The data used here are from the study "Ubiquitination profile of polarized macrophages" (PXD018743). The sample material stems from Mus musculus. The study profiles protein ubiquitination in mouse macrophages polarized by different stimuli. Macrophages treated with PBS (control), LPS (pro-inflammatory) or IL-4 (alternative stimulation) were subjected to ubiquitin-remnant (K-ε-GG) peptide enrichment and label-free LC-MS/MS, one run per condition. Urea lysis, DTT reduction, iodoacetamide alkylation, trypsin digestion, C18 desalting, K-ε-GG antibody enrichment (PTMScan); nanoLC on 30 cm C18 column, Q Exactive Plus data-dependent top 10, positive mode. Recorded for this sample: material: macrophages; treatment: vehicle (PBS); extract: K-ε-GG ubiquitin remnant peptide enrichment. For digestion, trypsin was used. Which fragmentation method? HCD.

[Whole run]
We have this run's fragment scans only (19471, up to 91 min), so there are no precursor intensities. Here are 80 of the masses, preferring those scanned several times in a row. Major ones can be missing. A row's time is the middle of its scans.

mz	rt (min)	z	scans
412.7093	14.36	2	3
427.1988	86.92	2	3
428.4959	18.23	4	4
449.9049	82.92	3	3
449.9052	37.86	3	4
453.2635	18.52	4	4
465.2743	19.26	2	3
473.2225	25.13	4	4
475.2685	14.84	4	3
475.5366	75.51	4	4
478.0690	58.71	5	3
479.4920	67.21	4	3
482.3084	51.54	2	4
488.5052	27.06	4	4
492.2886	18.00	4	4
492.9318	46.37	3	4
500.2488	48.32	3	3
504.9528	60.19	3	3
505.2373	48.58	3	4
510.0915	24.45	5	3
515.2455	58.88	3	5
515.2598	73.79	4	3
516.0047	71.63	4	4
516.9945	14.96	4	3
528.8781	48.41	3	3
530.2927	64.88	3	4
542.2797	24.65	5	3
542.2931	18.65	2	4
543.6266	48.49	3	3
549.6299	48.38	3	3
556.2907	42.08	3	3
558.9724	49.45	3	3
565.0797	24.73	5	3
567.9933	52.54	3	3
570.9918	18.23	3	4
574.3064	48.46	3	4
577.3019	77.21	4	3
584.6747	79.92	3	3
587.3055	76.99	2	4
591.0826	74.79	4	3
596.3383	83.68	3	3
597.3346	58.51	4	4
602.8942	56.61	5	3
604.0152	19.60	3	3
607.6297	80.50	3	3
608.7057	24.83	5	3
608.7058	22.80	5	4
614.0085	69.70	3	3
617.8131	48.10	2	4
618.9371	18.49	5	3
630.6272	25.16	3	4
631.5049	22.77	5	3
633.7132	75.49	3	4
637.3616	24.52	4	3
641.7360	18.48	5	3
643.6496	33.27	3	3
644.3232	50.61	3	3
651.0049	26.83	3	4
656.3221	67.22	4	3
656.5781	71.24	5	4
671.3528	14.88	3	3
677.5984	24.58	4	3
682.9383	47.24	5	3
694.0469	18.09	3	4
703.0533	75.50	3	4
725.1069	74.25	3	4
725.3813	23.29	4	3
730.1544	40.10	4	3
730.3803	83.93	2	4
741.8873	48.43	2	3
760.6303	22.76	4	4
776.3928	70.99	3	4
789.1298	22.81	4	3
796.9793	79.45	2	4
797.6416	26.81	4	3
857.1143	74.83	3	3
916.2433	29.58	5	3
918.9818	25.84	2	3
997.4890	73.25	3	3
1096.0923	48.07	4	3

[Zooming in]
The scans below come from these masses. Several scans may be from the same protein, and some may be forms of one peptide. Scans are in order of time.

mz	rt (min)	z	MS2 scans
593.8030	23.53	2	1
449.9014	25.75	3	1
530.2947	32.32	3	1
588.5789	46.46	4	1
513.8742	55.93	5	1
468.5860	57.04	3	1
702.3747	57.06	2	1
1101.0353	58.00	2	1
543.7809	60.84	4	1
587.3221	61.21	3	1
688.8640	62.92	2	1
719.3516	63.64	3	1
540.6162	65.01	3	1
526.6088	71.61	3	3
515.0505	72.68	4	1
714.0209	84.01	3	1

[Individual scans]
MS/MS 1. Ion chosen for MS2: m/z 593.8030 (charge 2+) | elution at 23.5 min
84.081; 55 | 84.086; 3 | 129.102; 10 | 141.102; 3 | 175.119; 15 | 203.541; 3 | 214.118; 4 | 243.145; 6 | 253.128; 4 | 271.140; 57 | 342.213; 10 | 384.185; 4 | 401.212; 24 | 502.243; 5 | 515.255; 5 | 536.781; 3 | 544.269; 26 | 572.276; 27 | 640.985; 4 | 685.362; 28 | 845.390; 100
Proposed peptide: VK[+114.0429]C[+57.0215]LGNPER, 0.99
Marked peaks:
* 175.119 = y(1)
* 401.212 = y(3)
* 515.255 = y(4)
* 572.276 = y(5)
* 685.362 = y(6)
* 845.390 = y(7)
* 544.269 = y(8)^2
* 342.213 = b(2)
* 502.243 = b(3)
* 384.185 = y(3)-NH3

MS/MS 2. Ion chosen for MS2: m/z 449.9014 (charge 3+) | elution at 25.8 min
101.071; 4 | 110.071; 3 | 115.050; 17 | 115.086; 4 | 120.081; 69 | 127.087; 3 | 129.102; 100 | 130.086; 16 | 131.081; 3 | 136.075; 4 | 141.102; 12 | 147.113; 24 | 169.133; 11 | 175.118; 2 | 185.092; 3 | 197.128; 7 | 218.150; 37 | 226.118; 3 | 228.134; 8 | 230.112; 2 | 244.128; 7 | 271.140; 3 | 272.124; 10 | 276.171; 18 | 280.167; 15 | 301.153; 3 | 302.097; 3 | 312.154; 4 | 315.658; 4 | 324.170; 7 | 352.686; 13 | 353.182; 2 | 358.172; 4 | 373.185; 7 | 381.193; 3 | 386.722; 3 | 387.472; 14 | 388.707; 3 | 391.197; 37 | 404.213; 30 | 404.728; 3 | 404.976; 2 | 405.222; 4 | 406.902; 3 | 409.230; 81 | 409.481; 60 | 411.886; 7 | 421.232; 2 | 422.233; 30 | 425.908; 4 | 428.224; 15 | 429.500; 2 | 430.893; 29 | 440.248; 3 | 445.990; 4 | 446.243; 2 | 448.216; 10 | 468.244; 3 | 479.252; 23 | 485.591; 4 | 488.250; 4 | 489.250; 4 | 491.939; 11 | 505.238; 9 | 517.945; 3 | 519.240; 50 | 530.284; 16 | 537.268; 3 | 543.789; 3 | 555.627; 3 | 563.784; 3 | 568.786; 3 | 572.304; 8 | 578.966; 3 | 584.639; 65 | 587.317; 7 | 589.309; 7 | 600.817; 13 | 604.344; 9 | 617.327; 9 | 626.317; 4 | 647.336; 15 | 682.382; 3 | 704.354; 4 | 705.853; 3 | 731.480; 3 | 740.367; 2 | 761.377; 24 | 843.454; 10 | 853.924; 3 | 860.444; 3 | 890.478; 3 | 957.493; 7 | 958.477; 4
Proposed peptide: FKDPVK[+114.0429]DGEAK, 0.99
Marked peaks:
* 147.113 = y(1)
* 218.150 = y(2)
* 404.213 = y(4)
* 519.240 = y(5)
* 761.377 = y(6)
* 381.193 = y(6)^2
* 860.444 = y(7)
* 957.493 = y(8)
* 479.252 = y(8)^2
* 600.817 = y(10)^2
* 276.171 = b(2)
* 391.197 = b(3)
* 488.250 = b(4)
* 587.317 = b(5)
* 129.102 = y(1)-H2O
* 130.086 = y(1)-NH3
* 373.185 = b(3)-H2O
* 302.097 = internal DGE
* 312.154 = internal DPV
* 440.248 = internal KDPV
* 120.081 = Imm-F

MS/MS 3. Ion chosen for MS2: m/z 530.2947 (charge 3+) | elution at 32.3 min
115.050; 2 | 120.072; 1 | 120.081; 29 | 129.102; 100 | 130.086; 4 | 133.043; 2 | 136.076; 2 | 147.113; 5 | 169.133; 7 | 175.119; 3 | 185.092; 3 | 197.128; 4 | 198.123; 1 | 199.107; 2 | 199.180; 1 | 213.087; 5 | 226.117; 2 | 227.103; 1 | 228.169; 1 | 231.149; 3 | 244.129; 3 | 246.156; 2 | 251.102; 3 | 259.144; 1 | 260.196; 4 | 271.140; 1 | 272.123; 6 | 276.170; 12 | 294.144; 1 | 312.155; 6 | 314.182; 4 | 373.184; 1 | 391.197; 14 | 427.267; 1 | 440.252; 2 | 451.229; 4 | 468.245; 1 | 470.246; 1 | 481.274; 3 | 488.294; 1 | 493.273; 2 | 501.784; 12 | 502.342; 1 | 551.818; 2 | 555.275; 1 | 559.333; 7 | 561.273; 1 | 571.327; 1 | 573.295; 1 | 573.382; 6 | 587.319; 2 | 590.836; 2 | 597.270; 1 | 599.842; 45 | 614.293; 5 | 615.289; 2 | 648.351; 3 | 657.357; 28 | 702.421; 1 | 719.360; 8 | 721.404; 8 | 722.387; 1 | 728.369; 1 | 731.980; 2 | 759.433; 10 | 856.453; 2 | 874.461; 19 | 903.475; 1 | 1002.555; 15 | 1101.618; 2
Relative to scan 2, the neutral mass is about 241.18 Da heavier. Recurring here: scan 2's b(2), b(3), b(5) and y(1). Moved by the same mass, divided by the ion's charge: that scan's y(6) to 1002.555 (y(8) here), y(6)^2 to 501.784 (y(8)^2 here), y(7) to 1101.618 (y(9) here), y(8)^2 to 599.842 (y(10)^2 here), y(10)^2 to 721.404 (y(12)^2 here).
Proposed peptide: FKDPVKDGEAK[+114.0429]IK, 0.99
Marked peaks:
* 147.113 = y(1)
* 260.196 = y(2)
* 702.421 = y(5)
* 759.433 = y(6)
* 874.461 = y(7)
* 1002.555 = y(8)
* 501.784 = y(8)^2
* 1101.618 = y(9)
* 599.842 = y(10)^2
* 657.357 = y(11)^2
* 721.404 = y(12)^2
* 481.274 = y(12)^3
* 276.170 = b(2)
* 391.197 = b(3)
* 587.319 = b(5)
* 129.102 = y(1)-H2O
* 130.086 = y(1)-NH3
* 856.453 = y(7)-H2O
* 493.273 = y(8)-NH3^2
* 590.836 = y(10)-H2O^2
* 648.351 = y(11)-H2O^2
* 259.144 = b(2)-NH3
* 373.184 = b(3)-H2O
* 169.133 = internal PV-CO
* 185.092 = internal DP-CO
* 197.128 = internal PV
* 213.087 = internal DP
* 228.169 = internal VK
* 244.129 = internal KD
* 312.155 = internal DPV
* 314.182 = internal AK[+114.0429]
* 427.267 = internal AK[+114.0429]I
* 440.252 = internal KDPV
* 120.081 = Imm-F

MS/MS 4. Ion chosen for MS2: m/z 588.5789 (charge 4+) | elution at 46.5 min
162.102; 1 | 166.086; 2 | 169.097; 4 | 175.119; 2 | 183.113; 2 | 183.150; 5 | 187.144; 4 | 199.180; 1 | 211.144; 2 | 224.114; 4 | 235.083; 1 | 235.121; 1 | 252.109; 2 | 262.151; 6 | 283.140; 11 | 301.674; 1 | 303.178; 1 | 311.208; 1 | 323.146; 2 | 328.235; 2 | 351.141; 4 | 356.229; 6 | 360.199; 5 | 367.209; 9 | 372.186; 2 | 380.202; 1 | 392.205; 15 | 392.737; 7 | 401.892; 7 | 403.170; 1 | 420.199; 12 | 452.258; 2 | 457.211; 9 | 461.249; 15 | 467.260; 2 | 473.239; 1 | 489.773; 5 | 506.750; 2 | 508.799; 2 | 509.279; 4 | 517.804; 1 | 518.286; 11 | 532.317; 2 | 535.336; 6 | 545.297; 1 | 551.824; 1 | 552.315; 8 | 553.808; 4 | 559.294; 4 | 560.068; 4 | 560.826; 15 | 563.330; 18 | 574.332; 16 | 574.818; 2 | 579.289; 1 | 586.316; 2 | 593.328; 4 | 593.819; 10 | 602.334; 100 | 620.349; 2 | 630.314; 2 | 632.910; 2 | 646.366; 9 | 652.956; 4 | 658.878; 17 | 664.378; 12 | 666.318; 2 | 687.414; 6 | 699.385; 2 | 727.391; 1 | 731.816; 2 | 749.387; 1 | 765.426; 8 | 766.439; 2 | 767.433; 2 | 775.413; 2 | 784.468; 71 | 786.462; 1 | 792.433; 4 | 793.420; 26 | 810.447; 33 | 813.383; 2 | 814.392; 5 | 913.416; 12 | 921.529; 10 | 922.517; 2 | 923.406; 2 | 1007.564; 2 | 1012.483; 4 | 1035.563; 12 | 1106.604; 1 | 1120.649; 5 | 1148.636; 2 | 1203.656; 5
Proposed peptide: [-17.0265]-QVRPVTEK[+114.0429]LPANHPLLTGQR, 0.99
Marked peaks:
* 175.119 = y(1)
* 303.178 = y(2)
* 360.199 = y(3)
* 461.249 = y(4)
* 574.332 = y(5)
* 687.414 = y(6)
* 784.468 = y(7)
* 392.737 = y(7)^2
* 921.529 = y(8)
* 1106.604 = y(10)
* 553.808 = y(10)^2
* 1203.656 = y(11)
* 602.334 = y(11)^2
* 401.892 = y(11)^3
* 367.209 = b(3)
* 563.330 = b(5)
* 664.378 = b(6)
* 793.420 = b(7)
* 1035.563 = b(8)
* 518.286 = b(8)^2
* 1148.636 = b(9)
* 593.328 = b(15)^3
* 452.258 = y(8)-H2O^2
* 545.297 = y(10)-NH3^2
* 593.819 = y(11)-NH3^2
* 646.366 = b(6)-H2O
* 775.413 = b(7)-H2O
* 509.279 = b(8)-H2O^2
* 183.113 = a(2)
* 535.336 = a(5)
* 765.426 = a(7)
* 1007.564 = a(8)
* 1120.649 = a(9)
* 169.097 = internal PA
* 183.150 = internal LP-CO
* 211.144 = internal LP
* 224.114 = internal NH-CO
* 235.121 = internal HP
* 252.109 = internal NH
* 283.140 = internal PAN
* 323.146 = internal ANH
* 328.235 = internal K[+114.0429]L-CO
* 356.229 = internal K[+114.0429]L
* 372.186 = internal EK[+114.0429]
* 420.199 = internal PANH
* 473.239 = internal TEK[+114.0429]
* 586.316 = internal TEK[+114.0429]L

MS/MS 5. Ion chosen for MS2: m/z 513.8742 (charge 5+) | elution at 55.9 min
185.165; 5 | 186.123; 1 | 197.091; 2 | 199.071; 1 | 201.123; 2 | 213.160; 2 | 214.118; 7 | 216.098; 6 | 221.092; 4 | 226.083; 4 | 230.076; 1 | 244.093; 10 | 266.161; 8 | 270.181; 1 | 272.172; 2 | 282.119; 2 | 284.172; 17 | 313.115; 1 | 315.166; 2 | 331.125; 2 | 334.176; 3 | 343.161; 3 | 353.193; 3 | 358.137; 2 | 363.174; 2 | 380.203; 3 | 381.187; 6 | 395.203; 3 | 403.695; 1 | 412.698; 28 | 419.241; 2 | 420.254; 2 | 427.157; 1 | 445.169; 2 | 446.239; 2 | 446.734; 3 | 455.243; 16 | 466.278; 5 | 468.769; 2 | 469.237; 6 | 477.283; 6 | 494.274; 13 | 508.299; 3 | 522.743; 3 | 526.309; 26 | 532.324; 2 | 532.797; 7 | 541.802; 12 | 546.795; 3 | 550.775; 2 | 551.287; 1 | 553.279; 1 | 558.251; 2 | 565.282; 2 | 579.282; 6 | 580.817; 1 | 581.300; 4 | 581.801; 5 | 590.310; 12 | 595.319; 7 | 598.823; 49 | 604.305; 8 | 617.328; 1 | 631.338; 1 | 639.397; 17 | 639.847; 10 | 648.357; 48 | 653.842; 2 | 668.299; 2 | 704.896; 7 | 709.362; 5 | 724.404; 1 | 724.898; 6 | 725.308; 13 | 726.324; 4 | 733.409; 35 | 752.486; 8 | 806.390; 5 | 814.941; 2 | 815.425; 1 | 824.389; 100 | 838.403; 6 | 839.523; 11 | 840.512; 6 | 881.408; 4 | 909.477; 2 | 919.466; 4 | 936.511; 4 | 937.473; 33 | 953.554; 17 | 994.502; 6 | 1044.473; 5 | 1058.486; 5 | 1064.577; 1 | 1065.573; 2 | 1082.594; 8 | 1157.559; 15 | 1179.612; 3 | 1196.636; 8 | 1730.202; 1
Proposed peptide: VGSHITGGDIYGIVNENSLIK[+114.0429]HK, 0.99
Marked peaks:
* 284.172 = y(2)
* 526.309 = y(3)
* 639.397 = y(4)
* 420.254 = y(6)^2
* 953.554 = y(7)
* 477.283 = y(7)^2
* 1082.594 = y(8)
* 541.802 = y(8)^2
* 1196.636 = y(9)
* 598.823 = y(9)^2
* 648.357 = y(10)^2
* 704.896 = y(11)^2
* 733.409 = y(12)^2
* 814.941 = y(13)^2
* 381.187 = b(4)
* 494.274 = b(5)
* 595.319 = b(6)
* 709.362 = b(8)
* 824.389 = b(9)
* 412.698 = b(9)^2
* 937.473 = b(10)
* 469.237 = b(10)^2
* 550.775 = b(11)^2
* 1157.559 = b(12)
* 579.282 = b(12)^2
* 266.161 = y(2)-H2O
* 508.299 = y(3)-H2O
* 468.769 = y(7)-NH3^2
* 1064.577 = y(8)-H2O
* 1065.573 = y(8)-NH3
* 532.797 = y(8)-H2O^2
* 1179.612 = y(9)-NH3
* 590.310 = y(9)-NH3^2
* 639.847 = y(10)-NH3^2
* 724.404 = y(12)-H2O^2
* 724.898 = y(12)-NH3^2
* 363.174 = b(4)-H2O
* 403.695 = b(9)-H2O^2
* 919.466 = b(10)-H2O
* 353.193 = a(4)
* 466.278 = a(5)
* 909.477 = a(10)
* 185.165 = internal IV-CO
* 186.123 = internal VN-CO
* 201.123 = internal SL
* 213.160 = internal IV
* 214.118 = internal VN
* 216.098 = internal TGG
* 221.092 = internal YG
* 226.083 = internal NE-H2O
* 230.076 = internal GGD
* 244.093 = internal NE
* 270.181 = internal GIV
* 282.119 = internal GSH
* 313.115 = internal ENS-H2O
* 315.166 = internal NSL
* 331.125 = internal ENS
* 334.176 = internal IYG
* 343.161 = internal VNE
* 358.137 = internal NEN
* 380.203 = internal K[+114.0429]H
* 395.203 = internal GSHI
* 445.169 = internal NENS

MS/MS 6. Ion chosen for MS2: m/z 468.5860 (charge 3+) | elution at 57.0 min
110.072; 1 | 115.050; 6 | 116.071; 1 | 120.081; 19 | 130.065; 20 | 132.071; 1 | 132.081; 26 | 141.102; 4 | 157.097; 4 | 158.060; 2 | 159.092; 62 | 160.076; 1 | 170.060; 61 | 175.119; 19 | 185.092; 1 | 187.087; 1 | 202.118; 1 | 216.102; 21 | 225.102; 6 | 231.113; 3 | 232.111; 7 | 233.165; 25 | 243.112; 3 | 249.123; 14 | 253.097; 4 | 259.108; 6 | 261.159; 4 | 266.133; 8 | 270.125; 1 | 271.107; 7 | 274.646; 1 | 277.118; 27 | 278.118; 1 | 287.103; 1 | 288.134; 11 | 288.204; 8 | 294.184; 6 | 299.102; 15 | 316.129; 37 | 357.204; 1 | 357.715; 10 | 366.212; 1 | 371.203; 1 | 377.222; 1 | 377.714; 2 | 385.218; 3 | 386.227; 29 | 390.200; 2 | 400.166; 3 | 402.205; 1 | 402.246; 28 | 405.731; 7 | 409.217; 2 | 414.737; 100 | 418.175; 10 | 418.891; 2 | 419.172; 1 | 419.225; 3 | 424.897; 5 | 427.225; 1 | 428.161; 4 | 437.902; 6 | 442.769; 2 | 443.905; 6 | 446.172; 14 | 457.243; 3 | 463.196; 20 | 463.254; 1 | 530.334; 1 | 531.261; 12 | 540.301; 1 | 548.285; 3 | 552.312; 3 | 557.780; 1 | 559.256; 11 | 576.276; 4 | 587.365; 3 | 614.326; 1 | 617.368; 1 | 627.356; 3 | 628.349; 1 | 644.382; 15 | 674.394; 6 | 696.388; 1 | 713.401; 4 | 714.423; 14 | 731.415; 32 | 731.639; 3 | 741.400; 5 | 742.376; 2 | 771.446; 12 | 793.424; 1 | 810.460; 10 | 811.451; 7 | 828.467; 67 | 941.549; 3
Proposed peptide: WEFIPSK[+114.0429]NLR, 0.99
Marked peaks:
* 175.119 = y(1)
* 288.204 = y(2)
* 402.246 = y(3)
* 644.382 = y(4)
* 731.415 = y(5)
* 366.212 = y(5)^2
* 828.467 = y(6)
* 414.737 = y(6)^2
* 941.549 = y(7)
* 316.129 = b(2)
* 463.196 = b(3)
* 576.276 = b(4)
* 385.218 = y(3)-NH3
* 627.356 = y(4)-NH3
* 713.401 = y(5)-H2O
* 357.204 = y(5)-H2O^2
* 810.460 = y(6)-H2O
* 405.731 = y(6)-H2O^2
* 288.134 = a(2)
* 548.285 = a(4)
* 157.097 = internal PS-CO
* 185.092 = internal PS
* 233.165 = internal FI-CO
* 249.123 = internal EF-CO
* 259.108 = internal EF-H2O
* 261.159 = internal FI
* 277.118 = internal EF
* 390.200 = internal EFI
* 120.081 = Imm-F
* 159.092 = Imm-W

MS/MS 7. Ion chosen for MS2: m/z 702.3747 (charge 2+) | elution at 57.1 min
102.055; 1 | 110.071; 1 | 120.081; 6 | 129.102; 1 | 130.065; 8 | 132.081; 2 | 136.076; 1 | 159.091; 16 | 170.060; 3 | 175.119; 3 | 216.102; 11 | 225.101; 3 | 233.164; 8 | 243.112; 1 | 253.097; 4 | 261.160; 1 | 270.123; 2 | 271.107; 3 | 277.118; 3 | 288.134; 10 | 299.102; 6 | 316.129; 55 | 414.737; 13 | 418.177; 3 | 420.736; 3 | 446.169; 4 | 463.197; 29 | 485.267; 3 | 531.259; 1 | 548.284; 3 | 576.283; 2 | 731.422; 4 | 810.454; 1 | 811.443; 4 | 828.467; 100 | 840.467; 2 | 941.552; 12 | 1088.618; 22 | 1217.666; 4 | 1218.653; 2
Same neutral mass as scan 6, at another charge and at about the same time. Shared peaks include scan 6's b(2), b(3), b(4), y(1), y(5), y(6), y(6)^2 and y(7).
Proposed peptide: WEFIPSK[+114.0429]NLR, 0.99
Marked peaks:
* 175.119 = y(1)
* 731.422 = y(5)
* 828.467 = y(6)
* 414.737 = y(6)^2
* 941.552 = y(7)
* 1088.618 = y(8)
* 1217.666 = y(9)
* 316.129 = b(2)
* 463.197 = b(3)
* 576.283 = b(4)
* 810.454 = y(6)-H2O
* 811.443 = y(6)-NH3
* 288.134 = a(2)
* 548.284 = a(4)
* 233.164 = internal FI-CO
* 261.160 = internal FI
* 277.118 = internal EF
* 102.055 = Imm-E
* 120.081 = Imm-F
* 159.091 = Imm-W

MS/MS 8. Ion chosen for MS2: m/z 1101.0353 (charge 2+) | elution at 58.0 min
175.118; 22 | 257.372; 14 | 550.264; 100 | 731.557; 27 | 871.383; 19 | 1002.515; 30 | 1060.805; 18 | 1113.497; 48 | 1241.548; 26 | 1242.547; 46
Proposed peptide: LIK[+114.0429]DDFLQQNGYTPYDR via the M+1 peak, 0.90
Marked peaks:
* 175.118 = y(1)
* 550.264 = y(4)
* 871.383 = y(7)
* 1113.497 = y(9)
* 1241.548 = y(10)
* 1242.547 = y(10) iso1

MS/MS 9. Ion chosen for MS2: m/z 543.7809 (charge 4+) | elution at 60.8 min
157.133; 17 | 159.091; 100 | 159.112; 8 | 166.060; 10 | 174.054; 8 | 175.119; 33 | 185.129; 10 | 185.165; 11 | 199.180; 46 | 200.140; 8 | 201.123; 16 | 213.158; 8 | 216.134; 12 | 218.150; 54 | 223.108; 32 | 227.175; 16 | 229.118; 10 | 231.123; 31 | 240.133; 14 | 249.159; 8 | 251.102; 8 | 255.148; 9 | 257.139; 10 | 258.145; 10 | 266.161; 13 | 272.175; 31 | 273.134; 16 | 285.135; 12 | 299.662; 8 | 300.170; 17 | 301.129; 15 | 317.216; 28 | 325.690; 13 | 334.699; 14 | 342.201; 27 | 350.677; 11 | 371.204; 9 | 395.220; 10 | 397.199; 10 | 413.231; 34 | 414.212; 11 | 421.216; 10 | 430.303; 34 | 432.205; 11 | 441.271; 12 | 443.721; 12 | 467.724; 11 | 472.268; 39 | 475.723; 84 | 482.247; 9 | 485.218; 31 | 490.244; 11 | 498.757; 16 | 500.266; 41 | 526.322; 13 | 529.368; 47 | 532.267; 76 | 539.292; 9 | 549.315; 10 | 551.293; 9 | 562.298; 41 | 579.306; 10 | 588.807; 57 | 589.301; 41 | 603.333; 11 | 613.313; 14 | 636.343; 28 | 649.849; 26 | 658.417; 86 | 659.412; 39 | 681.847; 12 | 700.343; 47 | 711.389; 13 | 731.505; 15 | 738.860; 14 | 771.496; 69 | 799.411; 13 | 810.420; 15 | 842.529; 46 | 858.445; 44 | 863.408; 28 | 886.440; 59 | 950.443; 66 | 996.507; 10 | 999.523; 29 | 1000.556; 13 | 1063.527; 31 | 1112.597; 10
Proposed peptide: KHFPSVNWLISYSKYM[+15.9949]R, 0.99
Marked peaks:
* 175.119 = y(1)
* 485.218 = y(3)
* 613.313 = y(4)
* 700.343 = y(5)
* 350.677 = y(5)^2
* 863.408 = y(6)
* 432.205 = y(6)^2
* 950.443 = y(7)
* 475.723 = y(7)^2
* 1063.527 = y(8)
* 532.267 = y(8)^2
* 588.807 = y(9)^2
* 681.847 = y(10)^2
* 738.860 = y(11)^2
* 266.161 = b(2)
* 413.231 = b(3)
* 810.420 = b(7)
* 996.507 = b(8)
* 498.757 = b(8)^2
* 421.216 = y(3)-CH4SO
* 549.315 = y(4)-CH4SO
* 636.343 = y(5)-CH4SO
* 799.411 = y(6)-CH4SO
* 886.440 = y(7)-CH4SO
* 443.721 = y(7)-CH4SO^2
* 999.523 = y(8)-CH4SO
* 500.266 = y(8)-CH4SO^2
* 649.849 = y(10)-CH4SO^2
* 395.220 = b(3)-H2O
* 579.306 = b(5)-H2O
* 397.199 = b(7)-NH3^2
* 490.244 = b(8)-NH3^2
* 603.333 = b(10)-NH3^2
* 414.212 = internal NWL
* 159.091 = Imm-W

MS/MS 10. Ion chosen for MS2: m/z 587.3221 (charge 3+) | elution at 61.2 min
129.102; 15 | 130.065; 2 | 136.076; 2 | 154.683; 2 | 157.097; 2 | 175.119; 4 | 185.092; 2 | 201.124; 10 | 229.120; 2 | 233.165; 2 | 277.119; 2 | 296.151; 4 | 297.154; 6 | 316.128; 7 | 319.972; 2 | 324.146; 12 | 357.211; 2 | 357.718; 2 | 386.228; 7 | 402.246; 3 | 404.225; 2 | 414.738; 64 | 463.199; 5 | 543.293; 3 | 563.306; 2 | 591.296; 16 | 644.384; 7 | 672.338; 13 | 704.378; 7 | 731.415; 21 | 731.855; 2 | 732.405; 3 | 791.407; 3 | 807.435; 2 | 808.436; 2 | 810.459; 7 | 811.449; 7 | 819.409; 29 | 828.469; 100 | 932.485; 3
Compared with scan 6, the neutral mass is about 356.21 Da heavier. Recurring here: that scan's y(1), y(3), y(4), y(5), y(6) and y(6)^2. Moved by the same mass: that scan's b(2) to 672.338 (b(5) here), b(3) to 819.409 (b(6) here), b(4) to 932.485 (b(7) here).
Proposed peptide: DIKWEFIPSK[+114.0429]NLR, 0.99
Marked peaks:
* 175.119 = y(1)
* 402.246 = y(3)
* 644.384 = y(4)
* 731.415 = y(5)
* 828.469 = y(6)
* 414.738 = y(6)^2
* 229.120 = b(2)
* 357.211 = b(3)
* 543.293 = b(4)
* 672.338 = b(5)
* 819.409 = b(6)
* 932.485 = b(7)
* 810.459 = y(6)-H2O
* 811.449 = y(6)-NH3
* 201.124 = a(2)
* 791.407 = a(6)
* 157.097 = internal PS-CO
* 185.092 = internal PS
* 277.119 = internal EF
* 316.128 = internal WE
* 463.199 = internal WEF
* 591.296 = internal KWEF

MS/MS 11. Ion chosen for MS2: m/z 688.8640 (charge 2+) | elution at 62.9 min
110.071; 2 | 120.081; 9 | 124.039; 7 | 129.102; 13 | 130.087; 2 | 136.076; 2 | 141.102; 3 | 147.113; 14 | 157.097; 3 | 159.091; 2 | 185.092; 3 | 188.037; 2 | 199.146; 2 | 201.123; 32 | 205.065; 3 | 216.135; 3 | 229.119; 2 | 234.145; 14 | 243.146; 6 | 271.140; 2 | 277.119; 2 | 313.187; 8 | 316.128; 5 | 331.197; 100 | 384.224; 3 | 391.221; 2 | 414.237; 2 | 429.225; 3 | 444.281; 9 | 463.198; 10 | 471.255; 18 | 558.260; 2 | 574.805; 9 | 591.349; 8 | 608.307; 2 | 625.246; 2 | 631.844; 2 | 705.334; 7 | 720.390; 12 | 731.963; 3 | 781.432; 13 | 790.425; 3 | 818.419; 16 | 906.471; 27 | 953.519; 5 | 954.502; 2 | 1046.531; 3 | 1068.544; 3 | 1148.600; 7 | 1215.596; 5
Proposed peptide: DIK[+114.0429]WEFIPSK, 0.99
Marked peaks:
* 147.113 = y(1)
* 234.145 = y(2)
* 331.197 = y(3)
* 444.281 = y(4)
* 591.349 = y(5)
* 720.390 = y(6)
* 906.471 = y(7)
* 1148.600 = y(8)
* 574.805 = y(8)^2
* 229.119 = b(2)
* 471.255 = b(3)
* 1046.531 = b(7)
* 129.102 = y(1)-H2O
* 130.087 = y(1)-NH3
* 216.135 = y(2)-H2O
* 313.187 = y(3)-H2O
* 201.123 = a(2)
* 157.097 = internal PS-CO
* 185.092 = internal PS
* 277.119 = internal EF
* 316.128 = internal WE
* 429.225 = internal K[+114.0429]W
* 463.198 = internal WEF
* 705.334 = internal K[+114.0429]WEF
* 120.081 = Imm-F
* 159.091 = Imm-W

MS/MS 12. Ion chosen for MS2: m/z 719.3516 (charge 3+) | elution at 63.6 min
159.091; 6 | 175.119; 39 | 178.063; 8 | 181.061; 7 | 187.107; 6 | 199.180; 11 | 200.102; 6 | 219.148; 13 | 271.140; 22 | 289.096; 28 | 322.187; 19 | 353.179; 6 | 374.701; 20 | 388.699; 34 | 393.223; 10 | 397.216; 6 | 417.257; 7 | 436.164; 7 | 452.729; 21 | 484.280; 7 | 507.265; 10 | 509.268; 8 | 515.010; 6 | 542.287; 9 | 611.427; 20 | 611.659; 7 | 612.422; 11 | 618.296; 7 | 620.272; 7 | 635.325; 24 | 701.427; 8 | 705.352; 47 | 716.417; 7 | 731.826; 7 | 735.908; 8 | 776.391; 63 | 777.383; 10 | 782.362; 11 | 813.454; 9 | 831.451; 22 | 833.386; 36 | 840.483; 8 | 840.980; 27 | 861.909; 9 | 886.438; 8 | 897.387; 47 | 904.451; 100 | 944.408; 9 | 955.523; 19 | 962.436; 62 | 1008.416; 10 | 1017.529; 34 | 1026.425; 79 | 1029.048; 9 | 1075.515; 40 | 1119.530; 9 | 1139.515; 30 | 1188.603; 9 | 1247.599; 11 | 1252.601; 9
Proposed peptide: IK[+114.0429]ADYAQLLEDM[+15.9949]QNAFR, 0.99
Marked peaks:
* 175.119 = y(1)
* 322.187 = y(2)
* 393.223 = y(3)
* 507.265 = y(4)
* 635.325 = y(5)
* 782.362 = y(6)
* 897.387 = y(7)
* 1026.425 = y(8)
* 1139.515 = y(9)
* 1252.601 = y(10)
* 542.287 = b(4)
* 705.352 = b(5)
* 353.179 = b(5)^2
* 776.391 = b(6)
* 388.699 = b(6)^2
* 904.451 = b(7)
* 452.729 = b(7)^2
* 1017.529 = b(8)
* 509.268 = b(8)^2
* 618.296 = y(5)-NH3
* 833.386 = y(7)-CH4SO
* 962.436 = y(8)-CH4SO
* 1008.416 = y(8)-H2O
* 1075.515 = y(9)-CH4SO
* 1188.603 = y(10)-CH4SO
* 886.438 = b(7)-H2O
* 200.102 = internal AQ

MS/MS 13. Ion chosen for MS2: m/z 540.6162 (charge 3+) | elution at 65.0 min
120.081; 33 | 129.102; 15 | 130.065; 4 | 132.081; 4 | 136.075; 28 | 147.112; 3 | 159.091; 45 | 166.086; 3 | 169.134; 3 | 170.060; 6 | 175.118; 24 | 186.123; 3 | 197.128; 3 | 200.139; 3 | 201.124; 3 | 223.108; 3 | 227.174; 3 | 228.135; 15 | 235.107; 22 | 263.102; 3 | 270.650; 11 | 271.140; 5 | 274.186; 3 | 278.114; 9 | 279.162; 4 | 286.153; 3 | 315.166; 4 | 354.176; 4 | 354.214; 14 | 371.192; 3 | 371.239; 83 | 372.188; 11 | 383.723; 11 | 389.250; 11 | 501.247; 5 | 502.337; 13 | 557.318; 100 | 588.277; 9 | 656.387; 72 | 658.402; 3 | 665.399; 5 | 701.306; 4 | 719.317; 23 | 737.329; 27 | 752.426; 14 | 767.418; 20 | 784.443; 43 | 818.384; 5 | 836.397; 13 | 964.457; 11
Proposed peptide: EK[+114.0429]FSMVQVWPVR, 0.99
Marked peaks:
* 175.118 = y(1)
* 274.186 = y(2)
* 371.239 = y(3)
* 186.123 = y(3)^2
* 557.318 = y(4)
* 279.162 = y(4)^2
* 656.387 = y(5)
* 784.443 = y(6)
* 372.188 = b(2)
* 737.329 = b(5)
* 836.397 = b(6)
* 964.457 = b(7)
* 354.214 = y(3)-NH3
* 270.650 = y(4)-NH3^2
* 767.418 = y(6)-NH3
* 354.176 = b(2)-H2O
* 501.247 = b(3)-H2O
* 588.277 = b(4)-H2O
* 719.317 = b(5)-H2O
* 818.384 = b(6)-H2O
* 169.134 = internal PV-CO
* 197.128 = internal PV
* 200.139 = internal VQ-CO
* 228.135 = internal VQ
* 235.107 = internal FS
* 286.153 = internal VW
* 120.081 = Imm-F
* 159.091 = Imm-W

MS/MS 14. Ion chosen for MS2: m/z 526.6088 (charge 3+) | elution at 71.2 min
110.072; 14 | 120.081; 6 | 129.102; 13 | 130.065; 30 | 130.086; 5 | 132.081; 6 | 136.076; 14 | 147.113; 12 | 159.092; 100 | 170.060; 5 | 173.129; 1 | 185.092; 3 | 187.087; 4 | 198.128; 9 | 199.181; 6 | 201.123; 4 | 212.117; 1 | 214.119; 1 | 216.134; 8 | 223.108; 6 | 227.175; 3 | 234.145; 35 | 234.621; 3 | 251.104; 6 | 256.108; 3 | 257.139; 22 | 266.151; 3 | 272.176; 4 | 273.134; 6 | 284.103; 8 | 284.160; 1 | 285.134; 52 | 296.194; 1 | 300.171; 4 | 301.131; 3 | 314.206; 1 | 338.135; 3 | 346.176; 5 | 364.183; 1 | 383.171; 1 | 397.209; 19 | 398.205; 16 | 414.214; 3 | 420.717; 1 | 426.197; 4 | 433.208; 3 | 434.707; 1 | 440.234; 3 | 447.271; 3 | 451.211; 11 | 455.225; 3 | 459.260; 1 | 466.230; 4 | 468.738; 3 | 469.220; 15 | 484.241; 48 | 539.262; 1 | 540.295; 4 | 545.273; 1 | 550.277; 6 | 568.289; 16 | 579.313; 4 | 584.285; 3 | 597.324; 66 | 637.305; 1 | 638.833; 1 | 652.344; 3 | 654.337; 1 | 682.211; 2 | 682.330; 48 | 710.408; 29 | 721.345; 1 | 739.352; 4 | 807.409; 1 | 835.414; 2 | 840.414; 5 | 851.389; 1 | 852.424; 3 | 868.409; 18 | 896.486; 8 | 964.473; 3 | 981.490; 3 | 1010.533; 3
Proposed peptide: HFPSVNWLISYSK, 0.99
Marked peaks:
* 147.113 = y(1)
* 234.145 = y(2)
* 397.209 = y(3)
* 484.241 = y(4)
* 597.324 = y(5)
* 710.408 = y(6)
* 896.486 = y(7)
* 1010.533 = y(8)
* 285.134 = b(2)
* 469.220 = b(4)
* 568.289 = b(5)
* 682.330 = b(6)
* 868.409 = b(7)
* 434.707 = b(7)^2
* 981.490 = b(8)
* 129.102 = y(1)-H2O
* 130.086 = y(1)-NH3
* 216.134 = y(2)-H2O
* 466.230 = y(4)-H2O
* 579.313 = y(5)-H2O
* 440.234 = y(7)-NH3^2
* 638.833 = y(11)-NH3^2
* 451.211 = b(4)-H2O
* 550.277 = b(5)-H2O
* 851.389 = b(7)-NH3
* 426.197 = b(7)-NH3^2
* 964.473 = b(8)-NH3
* 257.139 = a(2)
* 540.295 = a(5)
* 654.337 = a(6)
* 840.414 = a(7)
* 173.129 = internal IS-CO
* 185.092 = internal PS
* 199.181 = internal LI-CO
* 201.123 = internal IS
* 214.119 = internal VN
* 223.108 = internal SY-CO
* 227.175 = internal LI
* 251.104 = internal SY
* 266.151 = internal PSV-H2O
* 272.176 = internal WL-CO
* 273.134 = internal NW-CO
* 284.160 = internal PSV
* 296.194 = internal LIS-H2O
* 300.171 = internal WL
* 301.131 = internal NW
* 314.206 = internal LIS
* 338.135 = internal SYS
* 398.205 = internal PSVN
* 414.214 = internal NWL
* 584.285 = internal PSVNW
* 110.072 = Imm-H
* 120.081 = Imm-F
* 136.076 = Imm-Y
* 159.092 = Imm-W

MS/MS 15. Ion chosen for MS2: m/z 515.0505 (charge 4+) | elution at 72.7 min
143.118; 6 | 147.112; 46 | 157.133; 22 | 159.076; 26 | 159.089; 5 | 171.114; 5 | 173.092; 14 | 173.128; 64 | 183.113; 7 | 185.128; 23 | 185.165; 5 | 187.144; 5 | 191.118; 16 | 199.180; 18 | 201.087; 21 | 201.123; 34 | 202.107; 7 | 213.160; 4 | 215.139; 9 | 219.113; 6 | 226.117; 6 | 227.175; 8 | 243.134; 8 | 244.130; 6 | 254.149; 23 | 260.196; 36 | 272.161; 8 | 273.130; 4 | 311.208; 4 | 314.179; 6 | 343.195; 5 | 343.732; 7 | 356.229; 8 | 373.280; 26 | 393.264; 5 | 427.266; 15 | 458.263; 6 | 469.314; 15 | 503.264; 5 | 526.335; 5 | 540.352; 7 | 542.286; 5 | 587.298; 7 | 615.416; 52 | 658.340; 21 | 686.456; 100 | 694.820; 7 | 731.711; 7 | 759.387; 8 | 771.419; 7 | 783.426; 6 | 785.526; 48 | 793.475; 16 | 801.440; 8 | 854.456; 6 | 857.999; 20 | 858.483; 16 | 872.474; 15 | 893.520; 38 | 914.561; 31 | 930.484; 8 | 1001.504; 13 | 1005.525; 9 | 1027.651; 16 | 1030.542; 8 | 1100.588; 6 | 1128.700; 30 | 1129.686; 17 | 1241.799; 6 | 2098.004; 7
Proposed peptide: ASLAETDKITLEVAK[+114.0429]LIK, 0.99
Marked peaks:
* 147.112 = y(1)
* 260.196 = y(2)
* 373.280 = y(3)
* 187.144 = y(3)^2
* 615.416 = y(4)
* 686.456 = y(5)
* 343.732 = y(5)^2
* 785.526 = y(6)
* 393.264 = y(6)^2
* 914.561 = y(7)
* 1027.651 = y(8)
* 1128.700 = y(9)
* 793.475 = y(13)^2
* 857.999 = y(14)^2
* 893.520 = y(15)^2
* 159.076 = b(2)
* 272.161 = b(3)
* 343.195 = b(4)
* 1030.542 = b(10)
* 254.149 = b(3)-H2O
* 143.118 = internal VA-CO
* 157.133 = internal LA-CO
* 171.114 = internal VA
* 173.092 = internal AE-CO
* 173.128 = internal SL-CO
* 183.113 = internal SL-H2O
* 185.128 = internal LA
* 199.180 = internal LI-CO
* 201.087 = internal AE
* 201.123 = internal SL
* 215.139 = internal IT
* 227.175 = internal LI
* 243.134 = internal LE
* 244.130 = internal DK
* 356.229 = internal K[+114.0429]L
* 427.266 = internal AK[+114.0429]L
* 458.263 = internal TDKI
* 469.314 = internal K[+114.0429]LI
* 526.335 = internal VAK[+114.0429]L
* 540.352 = internal AK[+114.0429]LI

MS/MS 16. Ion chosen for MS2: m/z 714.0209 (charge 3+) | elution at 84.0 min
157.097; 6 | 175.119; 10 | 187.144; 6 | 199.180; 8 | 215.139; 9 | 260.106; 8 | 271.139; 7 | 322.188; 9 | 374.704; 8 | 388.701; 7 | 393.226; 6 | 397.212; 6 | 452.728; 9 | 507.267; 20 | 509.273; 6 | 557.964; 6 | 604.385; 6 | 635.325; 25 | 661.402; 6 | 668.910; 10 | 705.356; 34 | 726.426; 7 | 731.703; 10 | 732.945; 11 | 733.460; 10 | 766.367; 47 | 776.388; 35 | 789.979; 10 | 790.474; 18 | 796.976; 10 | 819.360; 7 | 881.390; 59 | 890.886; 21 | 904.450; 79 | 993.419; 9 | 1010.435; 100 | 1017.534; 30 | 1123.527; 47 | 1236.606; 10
Against scan 12, this peptide measures about 15.99 Da lighter. The peaks in common include scan 12's b(7)^2, b(8), b(8)^2, y(1), y(2), y(3), y(4) and y(5). Moved by the same mass: that scan's y(6) to 766.367, y(7) to 881.390, y(8) to 1010.435, y(9) to 1123.527, y(10) to 1236.606.
Proposed peptide: IK[+114.0429]ADYAQLLEDMQNAFR, 0.99
Marked peaks:
* 175.119 = y(1)
* 322.188 = y(2)
* 393.226 = y(3)
* 507.267 = y(4)
* 635.325 = y(5)
* 766.367 = y(6)
* 881.390 = y(7)
* 1010.435 = y(8)
* 1123.527 = y(9)
* 1236.606 = y(10)
* 705.356 = b(5)
* 776.388 = b(6)
* 388.701 = b(6)^2
* 904.450 = b(7)
* 452.728 = b(7)^2
* 1017.534 = b(8)
* 509.273 = b(8)^2
* 993.419 = y(8)-NH3
* 260.106 = internal MQ

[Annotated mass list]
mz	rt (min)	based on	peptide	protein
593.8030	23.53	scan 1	VK[+114.0429]C[+57.0215]LGNPER	Atp6v1a
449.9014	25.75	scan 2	FKDPVK[+114.0429]DGEAK	Atp6v1a
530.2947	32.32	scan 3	FKDPVKDGEAK[+114.0429]IK	Atp6v1a
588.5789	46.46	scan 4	[-17.0265]-QVRPVTEK[+114.0429]LPANHPLLTGQR	Atp6v1a
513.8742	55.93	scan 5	VGSHITGGDIYGIVNENSLIK[+114.0429]HK	Atp6v1a
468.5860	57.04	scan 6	WEFIPSK[+114.0429]NLR	Atp6v1a
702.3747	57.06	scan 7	WEFIPSK[+114.0429]NLR	Atp6v1a
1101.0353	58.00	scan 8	LIK[+114.0429]DDFLQQNGYTPYDR via the M+1 peak	Atp6v1a
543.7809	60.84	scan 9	KHFPSVNWLISYSKYM[+15.9949]R	Atp6v1a
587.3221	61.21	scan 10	DIKWEFIPSK[+114.0429]NLR	Atp6v1a
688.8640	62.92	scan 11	DIK[+114.0429]WEFIPSK	Atp6v1a
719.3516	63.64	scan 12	IK[+114.0429]ADYAQLLEDM[+15.9949]QNAFR	Atp6v1a
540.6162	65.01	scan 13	EK[+114.0429]FSMVQVWPVR	Atp6v1a
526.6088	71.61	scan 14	HFPSVNWLISYSK	Atp6v1a
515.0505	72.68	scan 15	ASLAETDKITLEVAK[+114.0429]LIK	Atp6v1a
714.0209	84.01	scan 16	IK[+114.0429]ADYAQLLEDMQNAFR	Atp6v1a

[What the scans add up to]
- Scans 1, 2, 3, 4, 5, 6, 7, 8, 9, 10, 11, 12, 13, 14, 15 and 16: 14 peptides of V-type proton ATPase catalytic subunit A (Atp6v1a, P50516). These scans cover residues 130-165, 201-232, 392-400, 443-459, 499-530 and 586-613 of its 617 residues.